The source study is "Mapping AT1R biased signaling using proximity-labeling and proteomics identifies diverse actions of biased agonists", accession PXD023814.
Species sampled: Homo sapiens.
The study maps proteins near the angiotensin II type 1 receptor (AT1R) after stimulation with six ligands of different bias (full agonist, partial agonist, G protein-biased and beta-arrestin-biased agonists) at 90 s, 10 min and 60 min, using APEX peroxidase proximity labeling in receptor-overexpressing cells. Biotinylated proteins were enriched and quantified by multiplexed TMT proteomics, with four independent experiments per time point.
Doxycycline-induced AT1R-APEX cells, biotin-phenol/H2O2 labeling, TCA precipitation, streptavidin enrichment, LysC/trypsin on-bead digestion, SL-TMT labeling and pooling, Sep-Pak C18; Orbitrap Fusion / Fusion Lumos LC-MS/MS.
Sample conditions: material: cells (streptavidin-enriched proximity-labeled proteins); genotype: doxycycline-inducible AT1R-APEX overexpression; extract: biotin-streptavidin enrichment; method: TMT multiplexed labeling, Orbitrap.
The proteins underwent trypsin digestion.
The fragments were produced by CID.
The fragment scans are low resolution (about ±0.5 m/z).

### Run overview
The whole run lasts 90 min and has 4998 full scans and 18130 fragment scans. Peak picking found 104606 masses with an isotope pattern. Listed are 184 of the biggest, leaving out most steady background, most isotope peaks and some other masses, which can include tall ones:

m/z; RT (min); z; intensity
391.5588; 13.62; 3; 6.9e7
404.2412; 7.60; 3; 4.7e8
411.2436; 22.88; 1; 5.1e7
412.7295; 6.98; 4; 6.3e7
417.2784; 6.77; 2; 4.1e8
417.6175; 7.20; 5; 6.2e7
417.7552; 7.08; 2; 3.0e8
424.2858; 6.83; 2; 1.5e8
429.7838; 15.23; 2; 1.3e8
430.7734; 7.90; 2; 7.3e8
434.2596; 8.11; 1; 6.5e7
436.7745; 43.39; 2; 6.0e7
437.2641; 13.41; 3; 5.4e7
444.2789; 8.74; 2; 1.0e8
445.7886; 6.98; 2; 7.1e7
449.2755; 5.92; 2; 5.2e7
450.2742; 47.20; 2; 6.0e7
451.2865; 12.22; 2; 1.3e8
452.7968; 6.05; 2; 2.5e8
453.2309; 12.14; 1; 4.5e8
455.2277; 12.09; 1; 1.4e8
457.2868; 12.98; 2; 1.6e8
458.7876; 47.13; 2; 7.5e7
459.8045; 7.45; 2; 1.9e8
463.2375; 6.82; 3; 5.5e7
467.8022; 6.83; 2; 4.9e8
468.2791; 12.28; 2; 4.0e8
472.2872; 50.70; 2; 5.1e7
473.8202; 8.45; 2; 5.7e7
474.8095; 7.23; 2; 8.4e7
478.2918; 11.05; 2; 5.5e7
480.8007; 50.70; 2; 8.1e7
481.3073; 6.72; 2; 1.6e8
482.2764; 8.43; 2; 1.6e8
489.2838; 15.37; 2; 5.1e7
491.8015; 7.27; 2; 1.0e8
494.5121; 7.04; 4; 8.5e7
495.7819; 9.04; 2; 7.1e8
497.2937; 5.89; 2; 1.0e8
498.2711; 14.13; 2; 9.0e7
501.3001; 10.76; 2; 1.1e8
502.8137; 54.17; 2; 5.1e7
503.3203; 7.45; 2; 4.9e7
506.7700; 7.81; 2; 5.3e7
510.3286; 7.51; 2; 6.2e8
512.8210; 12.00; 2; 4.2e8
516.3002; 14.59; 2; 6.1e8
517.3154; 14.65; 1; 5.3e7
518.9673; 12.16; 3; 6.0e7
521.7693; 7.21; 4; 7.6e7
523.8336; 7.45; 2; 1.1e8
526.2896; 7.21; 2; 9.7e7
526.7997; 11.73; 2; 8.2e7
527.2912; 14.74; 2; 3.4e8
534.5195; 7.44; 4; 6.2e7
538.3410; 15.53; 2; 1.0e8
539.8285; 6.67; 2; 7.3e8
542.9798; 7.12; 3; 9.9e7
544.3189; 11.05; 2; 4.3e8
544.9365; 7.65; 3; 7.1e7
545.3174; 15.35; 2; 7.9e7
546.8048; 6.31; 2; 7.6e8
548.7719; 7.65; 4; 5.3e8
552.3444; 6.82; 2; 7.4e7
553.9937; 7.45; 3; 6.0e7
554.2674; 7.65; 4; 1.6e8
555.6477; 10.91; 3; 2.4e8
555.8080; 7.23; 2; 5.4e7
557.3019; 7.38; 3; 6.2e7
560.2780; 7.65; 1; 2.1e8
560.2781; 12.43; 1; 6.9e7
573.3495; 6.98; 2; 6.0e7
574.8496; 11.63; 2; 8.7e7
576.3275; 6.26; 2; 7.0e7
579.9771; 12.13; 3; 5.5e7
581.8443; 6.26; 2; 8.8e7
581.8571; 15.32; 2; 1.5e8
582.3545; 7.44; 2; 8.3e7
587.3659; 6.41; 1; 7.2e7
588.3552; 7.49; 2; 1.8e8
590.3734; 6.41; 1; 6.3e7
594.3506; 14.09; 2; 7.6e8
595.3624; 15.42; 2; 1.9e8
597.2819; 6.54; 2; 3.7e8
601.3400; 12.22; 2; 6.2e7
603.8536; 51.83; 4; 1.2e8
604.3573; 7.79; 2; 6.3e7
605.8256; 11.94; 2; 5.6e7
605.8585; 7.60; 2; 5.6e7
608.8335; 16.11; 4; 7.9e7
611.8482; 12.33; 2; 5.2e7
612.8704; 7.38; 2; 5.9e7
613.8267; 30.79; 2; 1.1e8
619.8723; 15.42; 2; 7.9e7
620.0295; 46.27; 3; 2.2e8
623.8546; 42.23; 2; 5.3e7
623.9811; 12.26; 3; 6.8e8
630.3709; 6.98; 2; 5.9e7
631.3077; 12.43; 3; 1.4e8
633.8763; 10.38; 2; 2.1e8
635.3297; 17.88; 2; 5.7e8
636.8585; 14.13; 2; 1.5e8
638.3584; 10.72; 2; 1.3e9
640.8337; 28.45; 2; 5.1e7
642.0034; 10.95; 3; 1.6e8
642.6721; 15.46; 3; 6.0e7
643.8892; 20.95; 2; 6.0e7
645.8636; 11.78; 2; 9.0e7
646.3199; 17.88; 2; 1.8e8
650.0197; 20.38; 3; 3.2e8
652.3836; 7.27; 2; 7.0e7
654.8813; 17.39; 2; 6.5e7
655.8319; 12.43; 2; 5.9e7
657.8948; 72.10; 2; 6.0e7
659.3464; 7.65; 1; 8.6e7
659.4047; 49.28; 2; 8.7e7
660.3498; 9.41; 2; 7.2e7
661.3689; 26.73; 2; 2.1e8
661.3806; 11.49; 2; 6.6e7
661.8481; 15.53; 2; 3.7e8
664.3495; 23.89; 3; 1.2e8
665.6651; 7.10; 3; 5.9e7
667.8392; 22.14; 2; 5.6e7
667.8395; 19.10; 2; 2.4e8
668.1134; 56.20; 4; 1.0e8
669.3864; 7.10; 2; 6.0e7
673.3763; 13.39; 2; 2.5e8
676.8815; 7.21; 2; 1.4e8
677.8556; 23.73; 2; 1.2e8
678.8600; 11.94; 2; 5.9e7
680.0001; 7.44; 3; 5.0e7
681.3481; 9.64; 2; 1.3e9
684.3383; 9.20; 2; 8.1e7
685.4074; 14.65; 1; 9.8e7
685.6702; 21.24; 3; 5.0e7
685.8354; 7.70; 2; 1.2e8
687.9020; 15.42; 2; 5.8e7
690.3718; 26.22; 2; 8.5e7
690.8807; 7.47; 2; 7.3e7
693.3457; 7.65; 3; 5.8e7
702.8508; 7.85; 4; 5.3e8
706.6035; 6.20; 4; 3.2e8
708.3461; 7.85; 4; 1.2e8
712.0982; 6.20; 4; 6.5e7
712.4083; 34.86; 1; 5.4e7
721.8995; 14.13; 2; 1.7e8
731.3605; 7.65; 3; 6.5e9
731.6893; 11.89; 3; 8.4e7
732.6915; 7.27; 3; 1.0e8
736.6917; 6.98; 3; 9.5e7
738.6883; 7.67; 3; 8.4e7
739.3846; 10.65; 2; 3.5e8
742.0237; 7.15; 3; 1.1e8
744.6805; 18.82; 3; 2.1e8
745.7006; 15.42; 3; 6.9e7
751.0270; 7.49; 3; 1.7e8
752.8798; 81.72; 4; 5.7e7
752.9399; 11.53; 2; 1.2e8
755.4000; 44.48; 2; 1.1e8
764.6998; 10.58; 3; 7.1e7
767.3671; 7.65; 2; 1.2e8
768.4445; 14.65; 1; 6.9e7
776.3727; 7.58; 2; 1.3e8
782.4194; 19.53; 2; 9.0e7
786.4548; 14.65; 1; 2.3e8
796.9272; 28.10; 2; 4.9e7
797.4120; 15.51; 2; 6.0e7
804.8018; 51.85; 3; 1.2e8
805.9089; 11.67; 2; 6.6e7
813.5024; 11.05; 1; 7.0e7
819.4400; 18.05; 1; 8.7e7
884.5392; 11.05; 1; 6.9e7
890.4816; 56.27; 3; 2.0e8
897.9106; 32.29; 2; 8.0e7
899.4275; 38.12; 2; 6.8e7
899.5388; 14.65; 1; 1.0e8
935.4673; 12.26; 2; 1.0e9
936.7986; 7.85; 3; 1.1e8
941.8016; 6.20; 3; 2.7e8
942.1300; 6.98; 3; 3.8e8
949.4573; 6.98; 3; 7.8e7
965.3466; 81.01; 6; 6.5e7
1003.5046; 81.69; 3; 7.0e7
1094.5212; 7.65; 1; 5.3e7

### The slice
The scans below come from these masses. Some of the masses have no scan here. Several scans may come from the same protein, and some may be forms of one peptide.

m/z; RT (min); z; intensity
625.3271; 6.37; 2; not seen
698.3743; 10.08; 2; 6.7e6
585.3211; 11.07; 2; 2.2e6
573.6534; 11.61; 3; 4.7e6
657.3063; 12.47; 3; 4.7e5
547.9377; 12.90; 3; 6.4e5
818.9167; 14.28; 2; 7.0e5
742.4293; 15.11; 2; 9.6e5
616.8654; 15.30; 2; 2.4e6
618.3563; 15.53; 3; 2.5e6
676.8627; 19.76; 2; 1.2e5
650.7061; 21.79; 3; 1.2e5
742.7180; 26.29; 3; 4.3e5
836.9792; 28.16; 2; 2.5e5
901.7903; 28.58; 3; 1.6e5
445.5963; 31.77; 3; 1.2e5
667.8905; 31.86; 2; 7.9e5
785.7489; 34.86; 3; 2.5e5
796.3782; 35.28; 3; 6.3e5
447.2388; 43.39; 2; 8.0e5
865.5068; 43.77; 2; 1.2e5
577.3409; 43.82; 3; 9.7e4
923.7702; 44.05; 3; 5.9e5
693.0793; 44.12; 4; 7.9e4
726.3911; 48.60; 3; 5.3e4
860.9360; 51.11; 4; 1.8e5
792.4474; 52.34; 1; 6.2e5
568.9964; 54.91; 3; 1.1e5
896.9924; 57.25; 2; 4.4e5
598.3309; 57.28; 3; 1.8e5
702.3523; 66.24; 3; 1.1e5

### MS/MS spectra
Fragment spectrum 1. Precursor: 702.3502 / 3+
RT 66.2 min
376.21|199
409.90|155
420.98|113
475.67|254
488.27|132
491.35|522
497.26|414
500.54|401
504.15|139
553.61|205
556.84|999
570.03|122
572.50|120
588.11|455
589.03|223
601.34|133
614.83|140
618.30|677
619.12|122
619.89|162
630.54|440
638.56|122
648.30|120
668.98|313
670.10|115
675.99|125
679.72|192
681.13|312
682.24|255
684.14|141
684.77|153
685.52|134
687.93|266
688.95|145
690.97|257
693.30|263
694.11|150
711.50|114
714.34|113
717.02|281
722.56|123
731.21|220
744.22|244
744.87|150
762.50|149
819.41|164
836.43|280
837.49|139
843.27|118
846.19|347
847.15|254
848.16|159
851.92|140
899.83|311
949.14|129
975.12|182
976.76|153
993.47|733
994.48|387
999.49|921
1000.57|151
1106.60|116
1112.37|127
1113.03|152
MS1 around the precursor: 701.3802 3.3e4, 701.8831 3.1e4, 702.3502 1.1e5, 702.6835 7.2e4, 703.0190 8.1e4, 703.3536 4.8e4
Assigned peaks: 488.27 = b_2-18 or y_8-18(2+); 497.26 = y_8(2+); 504.15 = y_4; 556.84 = b_7(2+); 618.30 = y_5; 619.12 = y_5 isotope; 630.54 = b_8(2+); 687.93 = b_9(2+); 714.34 = y_6-17; 836.43 = b_5; 837.49 = b_5 isotope; 851.92 = b_12(2+); 993.47 = y_8; 994.48 = y_8 isotope; 999.49 = b_6; 1000.57 = b_6 isotope; 1106.60 = y_9
Putative IDs:
1. [TMT6plex]-EFENSYIFDINTIDR, secure

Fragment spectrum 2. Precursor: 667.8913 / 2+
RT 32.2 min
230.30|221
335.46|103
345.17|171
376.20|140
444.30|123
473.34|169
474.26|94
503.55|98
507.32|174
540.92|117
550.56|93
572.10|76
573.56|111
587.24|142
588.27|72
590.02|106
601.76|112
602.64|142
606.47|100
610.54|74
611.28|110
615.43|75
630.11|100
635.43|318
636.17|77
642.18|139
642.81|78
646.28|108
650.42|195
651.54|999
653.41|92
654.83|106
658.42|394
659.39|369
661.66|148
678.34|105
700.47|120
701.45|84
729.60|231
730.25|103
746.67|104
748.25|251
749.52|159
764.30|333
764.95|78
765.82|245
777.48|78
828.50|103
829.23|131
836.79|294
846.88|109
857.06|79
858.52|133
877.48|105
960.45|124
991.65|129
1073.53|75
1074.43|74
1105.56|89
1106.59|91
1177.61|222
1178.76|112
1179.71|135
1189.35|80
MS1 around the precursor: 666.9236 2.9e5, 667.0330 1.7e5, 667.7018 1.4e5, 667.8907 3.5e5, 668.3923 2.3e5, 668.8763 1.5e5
Assigned peaks: 345.17 = b_1; 376.20 = y_1; 507.32 = y_2; 587.24 = b_3; 588.27 = b_3 isotope; 635.43 = y_3; 658.42 = precursor-18(2+); 700.47 = b_4; 828.50 = b_5; 877.48 = y_5
Putative IDs:
1. [TMT6plex]-DLEIQMK[TMT6plex], secure

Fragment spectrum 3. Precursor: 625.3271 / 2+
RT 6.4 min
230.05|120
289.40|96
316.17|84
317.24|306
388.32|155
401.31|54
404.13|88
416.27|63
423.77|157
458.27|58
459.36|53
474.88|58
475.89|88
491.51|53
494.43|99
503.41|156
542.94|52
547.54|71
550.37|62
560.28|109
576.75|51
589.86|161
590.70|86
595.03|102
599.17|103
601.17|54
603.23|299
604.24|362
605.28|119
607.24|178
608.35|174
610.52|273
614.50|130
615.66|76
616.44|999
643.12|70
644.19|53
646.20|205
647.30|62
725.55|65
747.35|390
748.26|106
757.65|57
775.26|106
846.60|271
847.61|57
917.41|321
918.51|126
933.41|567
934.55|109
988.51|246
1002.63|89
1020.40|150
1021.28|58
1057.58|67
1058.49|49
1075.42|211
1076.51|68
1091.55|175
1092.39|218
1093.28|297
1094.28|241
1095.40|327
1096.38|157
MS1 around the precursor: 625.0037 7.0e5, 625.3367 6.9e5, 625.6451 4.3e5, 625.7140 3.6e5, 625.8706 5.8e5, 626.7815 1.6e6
Assigned peaks: none made
Putative IDs: none found

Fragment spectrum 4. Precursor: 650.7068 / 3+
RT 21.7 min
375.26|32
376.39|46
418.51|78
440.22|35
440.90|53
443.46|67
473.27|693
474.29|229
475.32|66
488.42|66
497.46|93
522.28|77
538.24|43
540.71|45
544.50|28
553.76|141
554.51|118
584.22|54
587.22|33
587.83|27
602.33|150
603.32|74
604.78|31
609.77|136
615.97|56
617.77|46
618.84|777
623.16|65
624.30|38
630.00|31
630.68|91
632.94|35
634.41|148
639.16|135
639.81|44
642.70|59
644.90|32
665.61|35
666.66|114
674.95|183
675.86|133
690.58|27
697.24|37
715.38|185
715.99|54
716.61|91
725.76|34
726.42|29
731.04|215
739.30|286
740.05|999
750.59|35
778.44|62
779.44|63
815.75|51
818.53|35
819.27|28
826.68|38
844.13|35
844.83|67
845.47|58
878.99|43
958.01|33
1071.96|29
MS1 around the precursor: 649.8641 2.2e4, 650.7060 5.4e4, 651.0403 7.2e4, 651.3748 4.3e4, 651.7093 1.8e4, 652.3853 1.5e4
Assigned peaks: 440.22 = b_6(2+); 473.27 = y_2; 474.29 = y_2 isotope; 497.46 = b_7(2+); 522.28 = b_3-18; 553.76 = b_8(2+); 602.33 = y_3; 603.32 = y_3 isotope; 609.77 = b_9-17(2+) or b_9-18(2+); 674.95 = b_10(2+); 715.38 = y_4; 739.30 = b_11(2+); 778.44 = b_5
Putative IDs:
1. [TMT6plex]-NVPTHTNLELEPK[TMT6plex], secure

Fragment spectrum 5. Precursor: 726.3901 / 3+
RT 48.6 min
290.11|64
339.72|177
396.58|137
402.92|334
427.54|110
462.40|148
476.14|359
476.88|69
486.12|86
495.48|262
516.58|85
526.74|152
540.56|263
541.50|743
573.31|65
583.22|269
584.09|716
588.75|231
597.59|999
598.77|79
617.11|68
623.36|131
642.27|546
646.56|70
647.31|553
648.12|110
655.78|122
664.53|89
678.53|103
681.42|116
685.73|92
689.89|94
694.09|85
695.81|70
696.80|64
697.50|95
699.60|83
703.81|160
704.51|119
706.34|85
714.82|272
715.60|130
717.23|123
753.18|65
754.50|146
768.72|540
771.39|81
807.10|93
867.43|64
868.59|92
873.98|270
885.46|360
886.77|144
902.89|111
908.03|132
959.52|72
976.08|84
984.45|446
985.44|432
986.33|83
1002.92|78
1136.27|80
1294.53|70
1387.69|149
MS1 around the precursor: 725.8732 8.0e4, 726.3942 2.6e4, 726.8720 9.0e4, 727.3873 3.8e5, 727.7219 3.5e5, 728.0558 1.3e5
Assigned peaks: 339.72 = b_4(2+); 396.58 = b_5(2+); 476.14 = b_6(2+); 541.50 = b_3; 584.09 = y_14(3+); 597.59 = b_8(2+); 642.27 = y_5; 647.31 = b_9(2+); 678.53 = b_4; 694.09 = y_11(2+); 703.81 = b_10(2+); 768.72 = b_11(2+); 771.39 = y_6; 867.43 = y_7-18; 885.46 = y_7; 984.45 = y_8
Putative IDs:
1. [TMT6plex]-PTIHLC[Carbamidomethyl]EIVNEPQLER, secure

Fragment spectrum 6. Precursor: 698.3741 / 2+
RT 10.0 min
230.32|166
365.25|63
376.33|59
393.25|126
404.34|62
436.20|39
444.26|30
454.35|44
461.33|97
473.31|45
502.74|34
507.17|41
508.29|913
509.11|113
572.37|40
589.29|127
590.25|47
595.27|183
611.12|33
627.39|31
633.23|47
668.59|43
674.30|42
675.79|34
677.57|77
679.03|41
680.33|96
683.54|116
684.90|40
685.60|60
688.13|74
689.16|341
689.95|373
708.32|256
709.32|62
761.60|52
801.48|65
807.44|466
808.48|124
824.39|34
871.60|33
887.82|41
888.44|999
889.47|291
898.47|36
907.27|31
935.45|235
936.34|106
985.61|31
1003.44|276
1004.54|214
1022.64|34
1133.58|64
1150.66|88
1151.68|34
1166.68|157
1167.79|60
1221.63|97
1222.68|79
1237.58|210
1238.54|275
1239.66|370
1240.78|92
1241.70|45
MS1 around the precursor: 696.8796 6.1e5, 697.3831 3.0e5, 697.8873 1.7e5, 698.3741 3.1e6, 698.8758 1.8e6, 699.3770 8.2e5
Assigned peaks: 365.25 = a_1; 393.25 = b_1; 444.26 = y_4-17; 461.33 = y_4; 508.29 = b_2; 509.11 = b_2 isotope; 572.37 = y_5-17; 589.29 = y_5; 590.25 = y_5 isotope; 595.27 = b_3; 680.33 = a_4; 689.16 = precursor-18(2+); 708.32 = b_4; 709.32 = b_4 isotope; 801.48 = y_7; 807.44 = b_5; 808.48 = b_5 isotope; 888.44 = y_8; 889.47 = y_8 isotope; 935.45 = b_6; 936.34 = b_6 isotope; 985.61 = y_9-18; 1003.44 = y_9; 1022.64 = b_7; 1133.58 = b_8-17; 1150.66 = b_8; 1151.68 = b_8 isotope; 1221.63 = b_9; 1222.68 = b_9 isotope
Putative IDs:
1. [TMT6plex]-YDSLVQSQAR, secure

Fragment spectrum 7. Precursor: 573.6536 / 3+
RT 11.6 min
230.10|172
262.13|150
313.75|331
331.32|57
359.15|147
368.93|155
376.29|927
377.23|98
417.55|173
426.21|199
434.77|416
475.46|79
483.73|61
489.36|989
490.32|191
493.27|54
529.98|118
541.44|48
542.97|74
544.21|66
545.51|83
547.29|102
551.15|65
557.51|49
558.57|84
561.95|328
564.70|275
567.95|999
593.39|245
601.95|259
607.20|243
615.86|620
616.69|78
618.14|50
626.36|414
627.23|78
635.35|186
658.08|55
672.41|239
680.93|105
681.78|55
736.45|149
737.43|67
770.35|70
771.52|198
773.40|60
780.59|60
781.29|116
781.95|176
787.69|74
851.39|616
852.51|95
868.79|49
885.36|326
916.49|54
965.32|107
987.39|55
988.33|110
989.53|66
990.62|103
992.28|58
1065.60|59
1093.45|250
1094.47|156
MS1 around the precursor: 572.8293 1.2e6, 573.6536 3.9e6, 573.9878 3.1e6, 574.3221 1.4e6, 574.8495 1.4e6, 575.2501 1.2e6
Assigned peaks: 313.75 = y_3(2+); 331.32 = a_1; 359.15 = b_1; 376.29 = y_1; 377.23 = y_1 isotope; 426.21 = b_5(2+); 434.77 = y_5(2+); 489.36 = y_2; 490.32 = y_2 isotope; 542.97 = y_7(2+); 547.29 = b_7(2+); 567.95 = precursor-18(3+); 615.86 = b_8(2+); 626.36 = y_3; 627.23 = y_3 isotope; 635.35 = b_3; 680.93 = y_9(2+); 736.45 = b_4 or y_4-18; 851.39 = b_5; 852.51 = b_5 isotope; 965.32 = b_6; 1093.45 = b_7; 1094.47 = b_7 isotope
Putative IDs:
1. [TMT6plex]-ELYTDNQHLK[TMT6plex], secure

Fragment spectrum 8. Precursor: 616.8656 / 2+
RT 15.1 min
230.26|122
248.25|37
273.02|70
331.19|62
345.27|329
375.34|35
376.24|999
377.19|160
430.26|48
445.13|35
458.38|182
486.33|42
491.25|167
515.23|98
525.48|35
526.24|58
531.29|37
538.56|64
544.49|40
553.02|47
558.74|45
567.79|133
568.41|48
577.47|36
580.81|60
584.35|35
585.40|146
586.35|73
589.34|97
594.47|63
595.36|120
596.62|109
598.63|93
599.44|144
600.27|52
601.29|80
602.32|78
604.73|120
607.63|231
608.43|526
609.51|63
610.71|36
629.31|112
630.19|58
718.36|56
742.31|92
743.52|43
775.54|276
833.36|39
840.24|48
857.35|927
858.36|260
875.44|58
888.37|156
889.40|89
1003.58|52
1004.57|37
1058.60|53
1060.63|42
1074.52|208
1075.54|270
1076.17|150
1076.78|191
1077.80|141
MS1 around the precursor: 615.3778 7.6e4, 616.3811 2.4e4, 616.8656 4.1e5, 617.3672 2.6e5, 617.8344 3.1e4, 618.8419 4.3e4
Assigned peaks: 345.27 = b_1; 376.24 = y_1; 377.19 = y_1 isotope; 430.26 = a_2; 458.38 = b_2; 491.25 = y_2; 515.23 = b_3; 601.29 = a_4; 629.31 = b_4; 630.19 = b_4 isotope; 718.36 = y_4; 742.31 = b_5; 775.54 = y_5; 857.35 = b_6; 858.36 = b_6 isotope; 888.37 = y_6; 889.40 = y_6 isotope
Putative IDs:
1. [TMT6plex]-DLGNLDK[TMT6plex], secure

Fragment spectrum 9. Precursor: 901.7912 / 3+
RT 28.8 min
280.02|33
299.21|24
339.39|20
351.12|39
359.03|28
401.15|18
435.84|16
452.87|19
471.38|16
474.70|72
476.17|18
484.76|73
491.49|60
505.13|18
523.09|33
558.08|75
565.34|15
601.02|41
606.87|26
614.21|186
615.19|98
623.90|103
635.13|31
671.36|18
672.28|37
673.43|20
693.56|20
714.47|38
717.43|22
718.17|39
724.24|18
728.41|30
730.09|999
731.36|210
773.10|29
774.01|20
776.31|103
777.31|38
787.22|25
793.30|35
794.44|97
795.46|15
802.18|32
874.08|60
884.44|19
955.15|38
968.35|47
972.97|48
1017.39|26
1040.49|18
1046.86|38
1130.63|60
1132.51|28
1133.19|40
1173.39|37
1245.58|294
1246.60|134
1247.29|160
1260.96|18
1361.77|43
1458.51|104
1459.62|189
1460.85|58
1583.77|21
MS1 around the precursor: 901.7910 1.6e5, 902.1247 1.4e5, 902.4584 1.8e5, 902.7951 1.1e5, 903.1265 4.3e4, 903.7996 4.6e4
Assigned peaks: 359.03 = y_3; 484.76 = y_10(2+); 614.21 = y_6; 615.19 = y_6 isotope; 623.90 = y_14-18(2+); 730.09 = y_16(2+); 776.31 = b_6-18; 777.31 = b_6-18 isotope; 794.44 = b_6; 795.46 = b_6 isotope; 968.35 = y_10; 1132.51 = b_10; 1245.58 = b_11; 1246.60 = b_11 isotope; 1361.77 = y_15; 1458.51 = y_16
Putative IDs:
1. [TMT6plex]-MSGTSTPGPSLPPPGAAPEAGPSAPSR, probable

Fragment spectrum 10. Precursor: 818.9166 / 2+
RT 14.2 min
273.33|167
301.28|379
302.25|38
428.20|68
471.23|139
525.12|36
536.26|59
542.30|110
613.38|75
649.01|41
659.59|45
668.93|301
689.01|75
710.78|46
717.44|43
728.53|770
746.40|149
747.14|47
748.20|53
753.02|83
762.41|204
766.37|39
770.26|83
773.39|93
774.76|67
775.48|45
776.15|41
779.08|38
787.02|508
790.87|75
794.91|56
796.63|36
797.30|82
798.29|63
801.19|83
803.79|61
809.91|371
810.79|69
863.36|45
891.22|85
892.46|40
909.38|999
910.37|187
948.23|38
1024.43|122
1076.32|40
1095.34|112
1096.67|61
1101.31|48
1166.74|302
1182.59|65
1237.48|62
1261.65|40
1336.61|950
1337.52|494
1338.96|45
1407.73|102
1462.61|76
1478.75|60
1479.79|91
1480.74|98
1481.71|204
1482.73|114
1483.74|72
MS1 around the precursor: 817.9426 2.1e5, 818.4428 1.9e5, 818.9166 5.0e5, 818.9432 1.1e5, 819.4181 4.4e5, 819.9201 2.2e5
Assigned peaks: 273.33 = a_1; 301.28 = b_1; 471.23 = y_5; 542.30 = y_6 or b_4; 613.38 = b_5; 668.93 = y_14(2+); 728.53 = b_6; 746.40 = y_8; 809.91 = precursor-18(2+); 863.36 = a_7; 891.22 = b_7; 909.38 = y_9; 910.37 = y_9 isotope; 1024.43 = y_10; 1095.34 = y_11 or b_9; 1166.74 = b_10; 1182.59 = y_12; 1336.61 = y_14; 1337.52 = y_14 isotope; 1462.61 = b_14
Putative IDs:
1. [TMT6plex]-APGSADYGFAPAAGR, secure

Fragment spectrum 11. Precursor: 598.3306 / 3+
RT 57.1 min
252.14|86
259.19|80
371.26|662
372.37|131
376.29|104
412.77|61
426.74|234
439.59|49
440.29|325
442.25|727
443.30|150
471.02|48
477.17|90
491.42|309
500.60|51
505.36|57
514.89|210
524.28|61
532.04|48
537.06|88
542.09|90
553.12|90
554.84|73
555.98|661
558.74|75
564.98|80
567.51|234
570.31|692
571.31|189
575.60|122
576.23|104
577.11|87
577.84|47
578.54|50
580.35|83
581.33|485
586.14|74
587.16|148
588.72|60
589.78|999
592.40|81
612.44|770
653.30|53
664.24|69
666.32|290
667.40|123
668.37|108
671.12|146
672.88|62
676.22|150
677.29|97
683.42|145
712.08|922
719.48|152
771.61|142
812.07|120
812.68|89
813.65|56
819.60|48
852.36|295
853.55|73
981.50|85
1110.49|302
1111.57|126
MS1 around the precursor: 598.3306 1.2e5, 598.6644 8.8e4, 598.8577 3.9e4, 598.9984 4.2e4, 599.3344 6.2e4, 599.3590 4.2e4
Assigned peaks: 371.26 = y_3; 372.37 = y_3 isotope; 426.74 = b_5(2+); 440.29 = b_2; 442.25 = y_4; 443.30 = y_4 isotope; 491.42 = b_6(2+); 555.98 = b_7(2+); 570.31 = y_5; 571.31 = y_5 isotope; 592.40 = precursor-18(3+); 612.44 = b_8(2+); 666.32 = b_4; 667.40 = b_4 isotope; 676.22 = b_9(2+); 683.42 = y_6; 712.08 = b_10(2+); 852.36 = b_5; 853.55 = b_5 isotope; 981.50 = b_6; 1110.49 = b_7; 1111.57 = b_7 isotope
Putative IDs:
1. [TMT6plex]-PLPEWEELQAPVR, secure

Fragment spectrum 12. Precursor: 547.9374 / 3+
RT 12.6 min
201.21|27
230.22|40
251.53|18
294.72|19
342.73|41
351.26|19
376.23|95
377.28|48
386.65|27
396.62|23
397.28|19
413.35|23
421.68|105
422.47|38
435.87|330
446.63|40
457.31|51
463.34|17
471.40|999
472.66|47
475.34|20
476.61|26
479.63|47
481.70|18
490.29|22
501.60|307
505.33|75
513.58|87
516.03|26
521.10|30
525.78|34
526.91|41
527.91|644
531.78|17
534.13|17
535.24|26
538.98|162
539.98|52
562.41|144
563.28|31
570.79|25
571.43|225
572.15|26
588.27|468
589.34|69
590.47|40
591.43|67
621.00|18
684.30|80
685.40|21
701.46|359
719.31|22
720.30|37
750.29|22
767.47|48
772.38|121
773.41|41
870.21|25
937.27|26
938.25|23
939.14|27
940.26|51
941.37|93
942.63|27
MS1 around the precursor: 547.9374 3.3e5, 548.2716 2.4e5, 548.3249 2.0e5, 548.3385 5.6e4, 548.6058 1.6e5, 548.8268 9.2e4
Assigned peaks: 386.65 = y_7(2+); 435.87 = b_5(2+); 471.40 = b_6(2+); 527.91 = b_7(2+); 535.24 = b_3-18; 562.41 = b_8-18(2+); 571.43 = b_8(2+); 588.27 = y_5; 589.34 = y_5 isotope; 684.30 = b_4; 685.40 = b_4 isotope; 701.46 = y_6; 772.38 = y_7; 773.41 = y_7 isotope; 941.37 = b_6
Putative IDs:
1. [TMT6plex]-HGEMWAISPNDR, probable

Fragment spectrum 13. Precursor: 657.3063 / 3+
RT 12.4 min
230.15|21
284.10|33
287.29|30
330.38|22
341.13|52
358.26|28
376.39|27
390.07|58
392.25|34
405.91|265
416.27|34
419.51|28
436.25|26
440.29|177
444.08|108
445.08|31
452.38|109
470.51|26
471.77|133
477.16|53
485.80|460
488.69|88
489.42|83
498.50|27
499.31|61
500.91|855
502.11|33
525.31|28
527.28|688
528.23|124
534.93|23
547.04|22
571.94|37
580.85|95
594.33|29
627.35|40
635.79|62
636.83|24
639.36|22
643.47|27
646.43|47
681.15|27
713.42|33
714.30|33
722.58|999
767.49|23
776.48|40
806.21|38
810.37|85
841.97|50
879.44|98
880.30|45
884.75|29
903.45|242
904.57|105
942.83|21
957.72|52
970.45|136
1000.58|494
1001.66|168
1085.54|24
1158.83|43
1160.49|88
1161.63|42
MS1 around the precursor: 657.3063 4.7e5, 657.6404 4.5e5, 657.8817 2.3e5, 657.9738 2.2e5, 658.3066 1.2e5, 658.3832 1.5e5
Assigned peaks: 341.13 = b_4(2+); 405.91 = b_5(2+); 452.38 = y_7(2+); 485.80 = b_6(2+); 499.31 = a_2; 500.91 = y_8(2+); 527.28 = b_2; 528.23 = b_2 isotope; 580.85 = y_9(2+); 646.43 = y_5; 722.58 = y_12(2+); 776.48 = b_11(2+); 810.37 = b_5; 841.97 = b_12(2+); 903.45 = y_7; 904.57 = y_7 isotope; 970.45 = b_6; 1000.58 = y_8; 1001.66 = y_8 isotope; 1160.49 = y_9; 1161.63 = y_9 isotope
Putative IDs:
1. [TMT6plex]-C[Carbamidomethyl]HPGEC[Carbamidomethyl]PPC[Carbamidomethyl]VQMLR, secure

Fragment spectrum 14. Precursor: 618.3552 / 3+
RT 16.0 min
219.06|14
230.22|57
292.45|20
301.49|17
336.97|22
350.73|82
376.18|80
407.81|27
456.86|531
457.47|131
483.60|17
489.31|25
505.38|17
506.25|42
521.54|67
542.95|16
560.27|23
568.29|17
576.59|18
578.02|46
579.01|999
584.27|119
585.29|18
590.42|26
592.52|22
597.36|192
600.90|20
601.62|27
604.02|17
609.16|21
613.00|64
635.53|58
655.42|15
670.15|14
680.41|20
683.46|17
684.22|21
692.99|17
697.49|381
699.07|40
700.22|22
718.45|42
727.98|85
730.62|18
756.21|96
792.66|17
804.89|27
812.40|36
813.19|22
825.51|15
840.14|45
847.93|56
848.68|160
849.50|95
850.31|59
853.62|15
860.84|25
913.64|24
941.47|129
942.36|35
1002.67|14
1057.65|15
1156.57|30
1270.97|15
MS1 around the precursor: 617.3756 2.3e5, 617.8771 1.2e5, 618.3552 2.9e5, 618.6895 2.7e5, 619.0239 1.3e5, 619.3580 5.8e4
Assigned peaks: 350.73 = b_2(2+); 456.86 = b_4(2+); 521.54 = b_5(2+); 579.01 = b_6(2+); 584.27 = y_6; 585.29 = y_6 isotope; 635.53 = b_7(2+); 680.41 = y_7-17; 684.22 = b_8(2+); 697.49 = y_7; 718.45 = b_9-18(2+); 756.21 = y_12(2+); 812.40 = y_8; 840.14 = b_12(2+); 941.47 = y_9; 942.36 = y_9 isotope; 1156.57 = b_6
Putative IDs:
1. [TMT6plex]-IK[TMT6plex]PDEDLPSPGAR, secure

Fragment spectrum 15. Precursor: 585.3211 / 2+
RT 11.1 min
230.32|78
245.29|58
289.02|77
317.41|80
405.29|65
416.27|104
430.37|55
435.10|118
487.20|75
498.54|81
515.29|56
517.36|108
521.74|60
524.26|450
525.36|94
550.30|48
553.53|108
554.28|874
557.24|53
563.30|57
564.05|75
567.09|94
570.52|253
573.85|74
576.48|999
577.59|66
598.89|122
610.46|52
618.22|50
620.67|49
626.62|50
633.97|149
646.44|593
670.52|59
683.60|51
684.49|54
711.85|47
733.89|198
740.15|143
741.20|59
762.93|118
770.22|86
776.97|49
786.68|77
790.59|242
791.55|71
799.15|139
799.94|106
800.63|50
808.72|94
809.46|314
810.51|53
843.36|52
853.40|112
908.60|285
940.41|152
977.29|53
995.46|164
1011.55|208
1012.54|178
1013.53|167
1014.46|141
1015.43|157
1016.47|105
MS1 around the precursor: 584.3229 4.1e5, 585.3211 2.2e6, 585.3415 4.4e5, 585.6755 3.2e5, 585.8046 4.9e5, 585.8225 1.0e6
Assigned peaks: 430.37 = b_2; 517.36 = b_3; 524.26 = y_4; 525.36 = y_4 isotope; 576.48 = precursor-18(2+); 646.44 = b_4; 740.15 = y_6; 741.20 = y_6 isotope; 809.46 = b_5; 810.51 = b_5 isotope; 853.40 = y_7; 908.60 = b_6; 995.46 = b_7
Putative IDs:
1. [TMT6plex]-SLSEYVSR, secure

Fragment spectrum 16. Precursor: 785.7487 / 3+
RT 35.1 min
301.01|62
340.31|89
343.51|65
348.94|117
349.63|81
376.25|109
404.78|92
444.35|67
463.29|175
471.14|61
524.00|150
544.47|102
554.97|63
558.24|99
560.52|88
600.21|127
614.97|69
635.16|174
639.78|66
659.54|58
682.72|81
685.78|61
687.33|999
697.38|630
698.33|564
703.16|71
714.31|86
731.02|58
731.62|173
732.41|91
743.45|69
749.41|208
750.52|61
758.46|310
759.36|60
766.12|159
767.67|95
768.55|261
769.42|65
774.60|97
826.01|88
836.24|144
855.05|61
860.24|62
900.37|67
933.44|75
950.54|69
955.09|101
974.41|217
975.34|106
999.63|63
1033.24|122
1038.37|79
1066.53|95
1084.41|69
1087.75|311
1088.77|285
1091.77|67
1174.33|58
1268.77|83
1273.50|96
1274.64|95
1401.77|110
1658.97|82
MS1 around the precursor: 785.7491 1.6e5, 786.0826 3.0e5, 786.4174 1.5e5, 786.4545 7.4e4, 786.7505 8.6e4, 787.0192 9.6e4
Assigned peaks: 301.01 = y_3(2+); 376.25 = y_1; 463.29 = y_2; 544.47 = b_8(2+); 600.21 = y_3; 635.16 = y_8(2+); 697.38 = y_4; 731.62 = b_5; 766.12 = b_11(2+); 860.24 = b_6; 974.41 = b_7; 975.34 = b_7 isotope; 1087.75 = b_8; 1268.77 = y_8; 1273.50 = b_9; 1274.64 = b_9 isotope; 1401.77 = b_10; 1658.97 = b_12
Putative IDs:
1. [TMT6plex]-ETSLAENIWQEQPHSK[TMT6plex], secure

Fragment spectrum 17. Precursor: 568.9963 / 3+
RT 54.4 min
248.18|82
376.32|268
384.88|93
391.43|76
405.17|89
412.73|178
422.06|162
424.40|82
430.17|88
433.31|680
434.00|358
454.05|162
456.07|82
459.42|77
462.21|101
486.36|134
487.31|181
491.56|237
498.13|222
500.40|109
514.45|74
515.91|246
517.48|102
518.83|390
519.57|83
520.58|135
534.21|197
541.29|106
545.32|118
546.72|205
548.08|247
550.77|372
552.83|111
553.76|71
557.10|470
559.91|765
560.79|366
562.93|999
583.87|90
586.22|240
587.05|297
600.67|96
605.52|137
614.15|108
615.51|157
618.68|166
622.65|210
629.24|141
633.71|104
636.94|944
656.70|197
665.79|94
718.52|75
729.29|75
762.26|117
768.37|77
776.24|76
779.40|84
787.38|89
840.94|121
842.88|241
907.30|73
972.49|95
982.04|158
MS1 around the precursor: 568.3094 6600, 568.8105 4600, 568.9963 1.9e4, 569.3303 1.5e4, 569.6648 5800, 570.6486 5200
Assigned peaks: 376.32 = y_1; 422.06 = b_6(2+); 433.31 = y_2; 486.36 = b_7(2+); 534.21 = y_3; 550.77 = b_8(2+); 562.93 = precursor-18(3+); 605.52 = y_4; 636.94 = b_10(2+); 729.29 = b_5
Putative IDs:
1. [TMT6plex]-LDVATLEEATGK[TMT6plex], secure

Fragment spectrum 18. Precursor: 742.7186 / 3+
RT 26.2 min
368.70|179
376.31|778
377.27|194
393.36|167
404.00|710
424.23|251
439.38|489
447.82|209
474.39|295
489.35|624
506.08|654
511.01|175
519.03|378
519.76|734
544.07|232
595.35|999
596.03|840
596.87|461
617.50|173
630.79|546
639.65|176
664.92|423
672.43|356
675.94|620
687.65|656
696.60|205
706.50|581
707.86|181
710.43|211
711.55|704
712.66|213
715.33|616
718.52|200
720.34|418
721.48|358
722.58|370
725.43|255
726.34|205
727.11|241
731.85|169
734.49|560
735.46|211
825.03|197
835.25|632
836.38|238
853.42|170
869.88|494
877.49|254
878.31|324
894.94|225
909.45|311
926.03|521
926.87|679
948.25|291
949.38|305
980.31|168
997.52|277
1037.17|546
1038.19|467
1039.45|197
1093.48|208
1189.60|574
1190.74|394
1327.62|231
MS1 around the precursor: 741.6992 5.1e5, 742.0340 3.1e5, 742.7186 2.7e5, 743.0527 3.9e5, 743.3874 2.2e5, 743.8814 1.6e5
Assigned peaks: 376.31 = y_1; 377.27 = y_1 isotope; 404.00 = b_6(2+); 424.23 = b_2; 439.38 = b_7(2+); 489.35 = y_2; 519.03 = b_8(2+); 595.35 = y_9(2+); 639.65 = b_11(2+); 696.60 = b_12(2+); 720.34 = y_4; 825.03 = b_14-18(2+); 835.25 = y_5; 836.38 = y_5 isotope; 853.42 = y_14(2+); 869.88 = b_15(2+); 877.49 = b_7; 926.03 = b_16(2+); 948.25 = y_6; 1189.60 = y_9; 1190.74 = y_9 isotope
Putative IDs:
1. [TMT6plex]-GHPDVAAC[Carbamidomethyl]PGSLDC[Carbamidomethyl]ALK[TMT6plex], secure

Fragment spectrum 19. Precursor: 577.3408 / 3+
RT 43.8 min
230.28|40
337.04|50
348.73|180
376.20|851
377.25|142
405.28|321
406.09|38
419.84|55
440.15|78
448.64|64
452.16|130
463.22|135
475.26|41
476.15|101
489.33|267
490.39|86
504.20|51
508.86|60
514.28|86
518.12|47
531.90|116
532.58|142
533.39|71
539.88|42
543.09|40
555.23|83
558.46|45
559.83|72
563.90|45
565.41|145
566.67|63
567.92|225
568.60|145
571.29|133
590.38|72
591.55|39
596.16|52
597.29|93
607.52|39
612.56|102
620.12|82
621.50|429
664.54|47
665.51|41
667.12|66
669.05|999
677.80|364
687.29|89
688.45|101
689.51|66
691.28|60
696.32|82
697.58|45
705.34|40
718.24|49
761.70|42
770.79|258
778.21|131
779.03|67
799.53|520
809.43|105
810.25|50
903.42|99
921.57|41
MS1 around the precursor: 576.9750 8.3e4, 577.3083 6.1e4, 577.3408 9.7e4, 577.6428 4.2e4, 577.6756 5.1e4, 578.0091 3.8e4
Assigned peaks: 376.20 = y_1; 377.25 = y_1 isotope; 405.28 = b_6(2+); 489.33 = y_2; 490.39 = y_2 isotope; 590.38 = y_3; 597.29 = b_4; 612.56 = b_10-18(2+); 621.50 = b_10(2+); 669.05 = b_11-18(2+); 677.80 = b_11(2+); 687.29 = y_4-18; 688.45 = y_4-17; 696.32 = b_5; 705.34 = y_4; 809.43 = b_6; 810.25 = b_6 isotope; 921.57 = y_6
Putative IDs:
1. [TMT6plex]-GVPNVISEDTLK[TMT6plex], secure

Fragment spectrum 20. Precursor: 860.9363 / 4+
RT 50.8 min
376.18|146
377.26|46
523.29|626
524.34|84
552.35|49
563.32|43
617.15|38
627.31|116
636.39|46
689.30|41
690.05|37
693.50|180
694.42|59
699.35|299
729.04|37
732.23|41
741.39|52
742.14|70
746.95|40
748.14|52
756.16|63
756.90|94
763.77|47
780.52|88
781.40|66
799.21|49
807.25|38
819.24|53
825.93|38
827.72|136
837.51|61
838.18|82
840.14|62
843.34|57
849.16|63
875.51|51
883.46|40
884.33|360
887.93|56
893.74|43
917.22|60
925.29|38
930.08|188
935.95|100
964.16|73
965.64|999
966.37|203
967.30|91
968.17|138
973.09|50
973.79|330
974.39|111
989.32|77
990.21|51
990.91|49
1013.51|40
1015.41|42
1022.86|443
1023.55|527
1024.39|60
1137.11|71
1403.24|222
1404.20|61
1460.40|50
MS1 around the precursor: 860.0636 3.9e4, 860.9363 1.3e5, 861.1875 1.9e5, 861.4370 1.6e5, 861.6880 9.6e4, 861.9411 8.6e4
Assigned peaks: 376.18 = y_1; 377.26 = y_1 isotope; 523.29 = y_2; 524.34 = y_2 isotope; 563.32 = b_7(2+); 627.31 = b_8(2+); 636.39 = y_3; 693.50 = y_4; 694.42 = y_4 isotope; 741.39 = b_10(2+); 780.52 = y_5; 827.72 = b_12(2+); 838.18 = y_12(2+); 884.33 = b_13(2+) or b_4; 965.64 = b_14(2+); 1022.86 = b_15(2+); 1403.24 = b_22(2+)
Putative IDs:
1. [TMT6plex]-AK[TMT6plex]PEGALQNNDGLYDPDC[Carbamidomethyl]DESGLFK[TMT6plex], secure

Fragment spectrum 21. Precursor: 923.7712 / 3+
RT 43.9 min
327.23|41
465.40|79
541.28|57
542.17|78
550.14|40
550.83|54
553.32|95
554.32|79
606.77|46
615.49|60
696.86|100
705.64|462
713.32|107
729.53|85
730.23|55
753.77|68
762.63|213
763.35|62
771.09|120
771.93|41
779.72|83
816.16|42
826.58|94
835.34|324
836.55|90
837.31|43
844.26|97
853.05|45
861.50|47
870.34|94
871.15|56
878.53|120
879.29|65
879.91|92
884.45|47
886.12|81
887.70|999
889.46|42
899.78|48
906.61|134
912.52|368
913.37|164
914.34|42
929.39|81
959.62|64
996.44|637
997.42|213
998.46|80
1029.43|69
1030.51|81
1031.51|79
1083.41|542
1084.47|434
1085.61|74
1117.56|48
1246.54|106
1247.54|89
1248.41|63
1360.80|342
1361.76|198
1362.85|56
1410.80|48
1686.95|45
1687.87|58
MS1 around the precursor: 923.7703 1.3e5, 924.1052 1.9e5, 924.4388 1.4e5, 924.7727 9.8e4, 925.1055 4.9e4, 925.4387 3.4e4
Assigned peaks: 542.17 = y_8(2+); 553.32 = y_4; 705.64 = y_11(2+); 713.32 = y_5; 729.53 = b_11(2+); 762.63 = y_12(2+); 771.09 = b_12-18(2+); 779.72 = b_12(2+); 826.58 = y_13(2+); 835.34 = b_13-18(2+); 844.26 = b_13(2+); 861.50 = y_14-18(2+); 870.34 = y_14(2+); 878.53 = b_14-18(2+); 887.70 = b_14(2+); 912.52 = b_6-17 or y_15-17(2+); 929.39 = b_6; 996.44 = y_7; 997.42 = y_7 isotope; 1030.51 = b_7; 1083.41 = y_8; 1084.47 = y_8 isotope; 1117.56 = b_8; 1246.54 = b_9; 1247.54 = b_9 isotope; 1360.80 = b_10; 1361.76 = b_10 isotope; 1686.95 = b_13; 1687.87 = b_13 isotope
Putative IDs:
1. [TMT6plex]-LELTNETSENPTQSPWC[Carbamidomethyl]SQYR, secure

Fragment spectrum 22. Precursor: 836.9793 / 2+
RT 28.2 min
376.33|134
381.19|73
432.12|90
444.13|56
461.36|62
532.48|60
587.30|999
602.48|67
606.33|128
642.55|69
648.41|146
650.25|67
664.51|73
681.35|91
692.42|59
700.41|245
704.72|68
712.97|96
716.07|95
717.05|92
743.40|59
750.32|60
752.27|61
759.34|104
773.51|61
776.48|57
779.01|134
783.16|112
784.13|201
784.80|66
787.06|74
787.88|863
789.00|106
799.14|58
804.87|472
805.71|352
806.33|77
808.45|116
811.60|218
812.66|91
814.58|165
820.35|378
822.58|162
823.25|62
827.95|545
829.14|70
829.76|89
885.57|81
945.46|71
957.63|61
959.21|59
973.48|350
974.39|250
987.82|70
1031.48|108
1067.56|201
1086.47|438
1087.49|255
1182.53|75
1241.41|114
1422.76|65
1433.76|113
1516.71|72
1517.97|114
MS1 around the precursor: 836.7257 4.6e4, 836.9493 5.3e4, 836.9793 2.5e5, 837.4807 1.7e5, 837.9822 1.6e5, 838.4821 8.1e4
Assigned peaks: 376.33 = y_1; 432.12 = b_2; 587.30 = y_3; 700.41 = y_4; 743.40 = b_5; 827.95 = precursor-18(2+); 945.46 = a_7; 973.48 = b_7; 974.39 = b_7 isotope; 1031.48 = y_7; 1086.47 = b_8; 1087.49 = b_8 isotope
Putative IDs:
1. [TMT6plex]-DSPLTTEIPNK[TMT6plex], secure

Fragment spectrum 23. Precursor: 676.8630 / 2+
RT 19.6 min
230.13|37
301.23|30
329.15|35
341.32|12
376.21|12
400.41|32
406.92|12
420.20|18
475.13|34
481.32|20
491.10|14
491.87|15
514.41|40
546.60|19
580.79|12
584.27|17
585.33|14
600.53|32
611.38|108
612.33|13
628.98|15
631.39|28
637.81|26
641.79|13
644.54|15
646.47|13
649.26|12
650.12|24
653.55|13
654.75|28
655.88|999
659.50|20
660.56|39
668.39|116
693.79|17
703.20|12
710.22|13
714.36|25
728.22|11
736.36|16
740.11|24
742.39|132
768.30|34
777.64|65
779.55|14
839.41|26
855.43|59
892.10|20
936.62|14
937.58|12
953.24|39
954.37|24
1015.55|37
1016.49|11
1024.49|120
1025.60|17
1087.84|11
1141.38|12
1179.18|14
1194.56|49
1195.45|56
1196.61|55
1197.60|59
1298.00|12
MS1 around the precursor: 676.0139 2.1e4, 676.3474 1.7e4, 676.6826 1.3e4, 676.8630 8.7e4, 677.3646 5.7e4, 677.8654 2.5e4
Assigned peaks: 301.23 = a_1; 329.15 = b_1; 400.41 = b_2; 514.41 = b_3; 611.38 = y_4; 612.33 = y_4 isotope; 714.36 = a_5; 742.39 = b_5; 839.41 = y_6; 855.43 = b_6; 1015.55 = b_7; 1016.49 = b_7 isotope; 1024.49 = y_8; 1025.60 = y_8 isotope
Putative IDs:
1. [TMT6plex]-VANVELC[Carbamidomethyl]YR, secure

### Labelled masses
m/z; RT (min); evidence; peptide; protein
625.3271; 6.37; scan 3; unknown; -
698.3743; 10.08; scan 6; [TMT6plex]-YDSLVQSQAR; CDK5RAP2
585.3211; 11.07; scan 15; [TMT6plex]-SLSEYVSR; HSP90AB1
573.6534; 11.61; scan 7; [TMT6plex]-ELYTDNQHLK[TMT6plex]; CDK5RAP2
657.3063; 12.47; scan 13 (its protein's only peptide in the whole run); [TMT6plex]-C[Carbamidomethyl]HPGEC[Carbamidomethyl]PPC[Carbamidomethyl]VQMLR; NFXL1 (rests on one peptide)
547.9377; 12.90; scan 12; [TMT6plex]-HGEMWAISPNDR; ERBIN
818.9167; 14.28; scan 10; [TMT6plex]-APGSADYGFAPAAGR; C6orf132
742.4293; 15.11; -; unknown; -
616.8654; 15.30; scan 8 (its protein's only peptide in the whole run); [TMT6plex]-DLGNLDK[TMT6plex]; CPAP (rests on one peptide)
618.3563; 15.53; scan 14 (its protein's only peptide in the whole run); [TMT6plex]-IK[TMT6plex]PDEDLPSPGAR; GLI3 (rests on one peptide)
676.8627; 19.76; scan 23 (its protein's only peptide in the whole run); [TMT6plex]-VANVELC[Carbamidomethyl]YR; CLTCL1 (rests on one peptide)
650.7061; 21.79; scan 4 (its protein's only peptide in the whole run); [TMT6plex]-NVPTHTNLELEPK[TMT6plex]; SLC16A6 (rests on one peptide)
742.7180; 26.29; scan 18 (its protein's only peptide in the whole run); [TMT6plex]-GHPDVAAC[Carbamidomethyl]PGSLDC[Carbamidomethyl]ALK[TMT6plex]; NPDC1 (rests on one peptide)
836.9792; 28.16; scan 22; [TMT6plex]-DSPLTTEIPNK[TMT6plex]; C6orf132
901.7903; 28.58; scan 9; [TMT6plex]-MSGTSTPGPSLPPPGAAPEAGPSAPSR; TRIO
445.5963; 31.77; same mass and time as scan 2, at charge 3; [TMT6plex]-DLEIQMK[TMT6plex]; ARFGAP3
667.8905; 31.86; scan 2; [TMT6plex]-DLEIQMK[TMT6plex]; ARFGAP3
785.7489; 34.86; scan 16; [TMT6plex]-ETSLAENIWQEQPHSK[TMT6plex]; BUB1B
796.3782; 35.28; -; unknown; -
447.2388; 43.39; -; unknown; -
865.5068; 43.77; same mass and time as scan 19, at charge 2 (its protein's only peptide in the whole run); [TMT6plex]-GVPNVISEDTLK[TMT6plex]; FHIP2A (rests on one peptide)
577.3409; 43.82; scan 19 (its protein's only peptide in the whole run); [TMT6plex]-GVPNVISEDTLK[TMT6plex]; FHIP2A (rests on one peptide)
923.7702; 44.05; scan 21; [TMT6plex]-LELTNETSENPTQSPWC[Carbamidomethyl]SQYR; BUB1B
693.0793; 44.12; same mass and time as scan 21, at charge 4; [TMT6plex]-LELTNETSENPTQSPWC[Carbamidomethyl]SQYR; BUB1B
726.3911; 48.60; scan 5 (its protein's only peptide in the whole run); [TMT6plex]-PTIHLC[Carbamidomethyl]EIVNEPQLER; BIRC6 (rests on one peptide)
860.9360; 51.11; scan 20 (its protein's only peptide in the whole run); [TMT6plex]-AK[TMT6plex]PEGALQNNDGLYDPDC[Carbamidomethyl]DESGLFK[TMT6plex]; EPCAM (rests on one peptide)
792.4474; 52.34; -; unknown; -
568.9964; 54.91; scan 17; [TMT6plex]-LDVATLEEATGK[TMT6plex]; EPHA7
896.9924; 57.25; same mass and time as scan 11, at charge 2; [TMT6plex]-PLPEWEELQAPVR; GAB1
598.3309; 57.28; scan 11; [TMT6plex]-PLPEWEELQAPVR; GAB1
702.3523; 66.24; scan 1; [TMT6plex]-EFENSYIFDINTIDR; GAB1

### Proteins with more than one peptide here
- Scans 1 and 11: 2 peptides of GRB2-associated-binding protein 1 (GAB1, Q13480). These scans cover residues 78-92 and 538-550 of its 694 residues.
- Scans 6 and 7: 2 peptides of CDK5 regulatory subunit-associated protein 2 (CDK5RAP2, Q96SN8). These scans cover residues 666-675 and 1242-1251 of its 1893 residues.
- Scans 10 and 22: 2 peptides of Uncharacterized protein C6orf132 (C6orf132, Q5T0Z8). These scans cover residues 905-915 and 1136-1150 of its 1188 residues.
- Scans 16 and 21: 2 peptides of Mitotic checkpoint serine/threonine-protein kinase BUB1 beta (BUB1B, O60566). These scans cover residues 507-522 and 707-727 of its 1050 residues.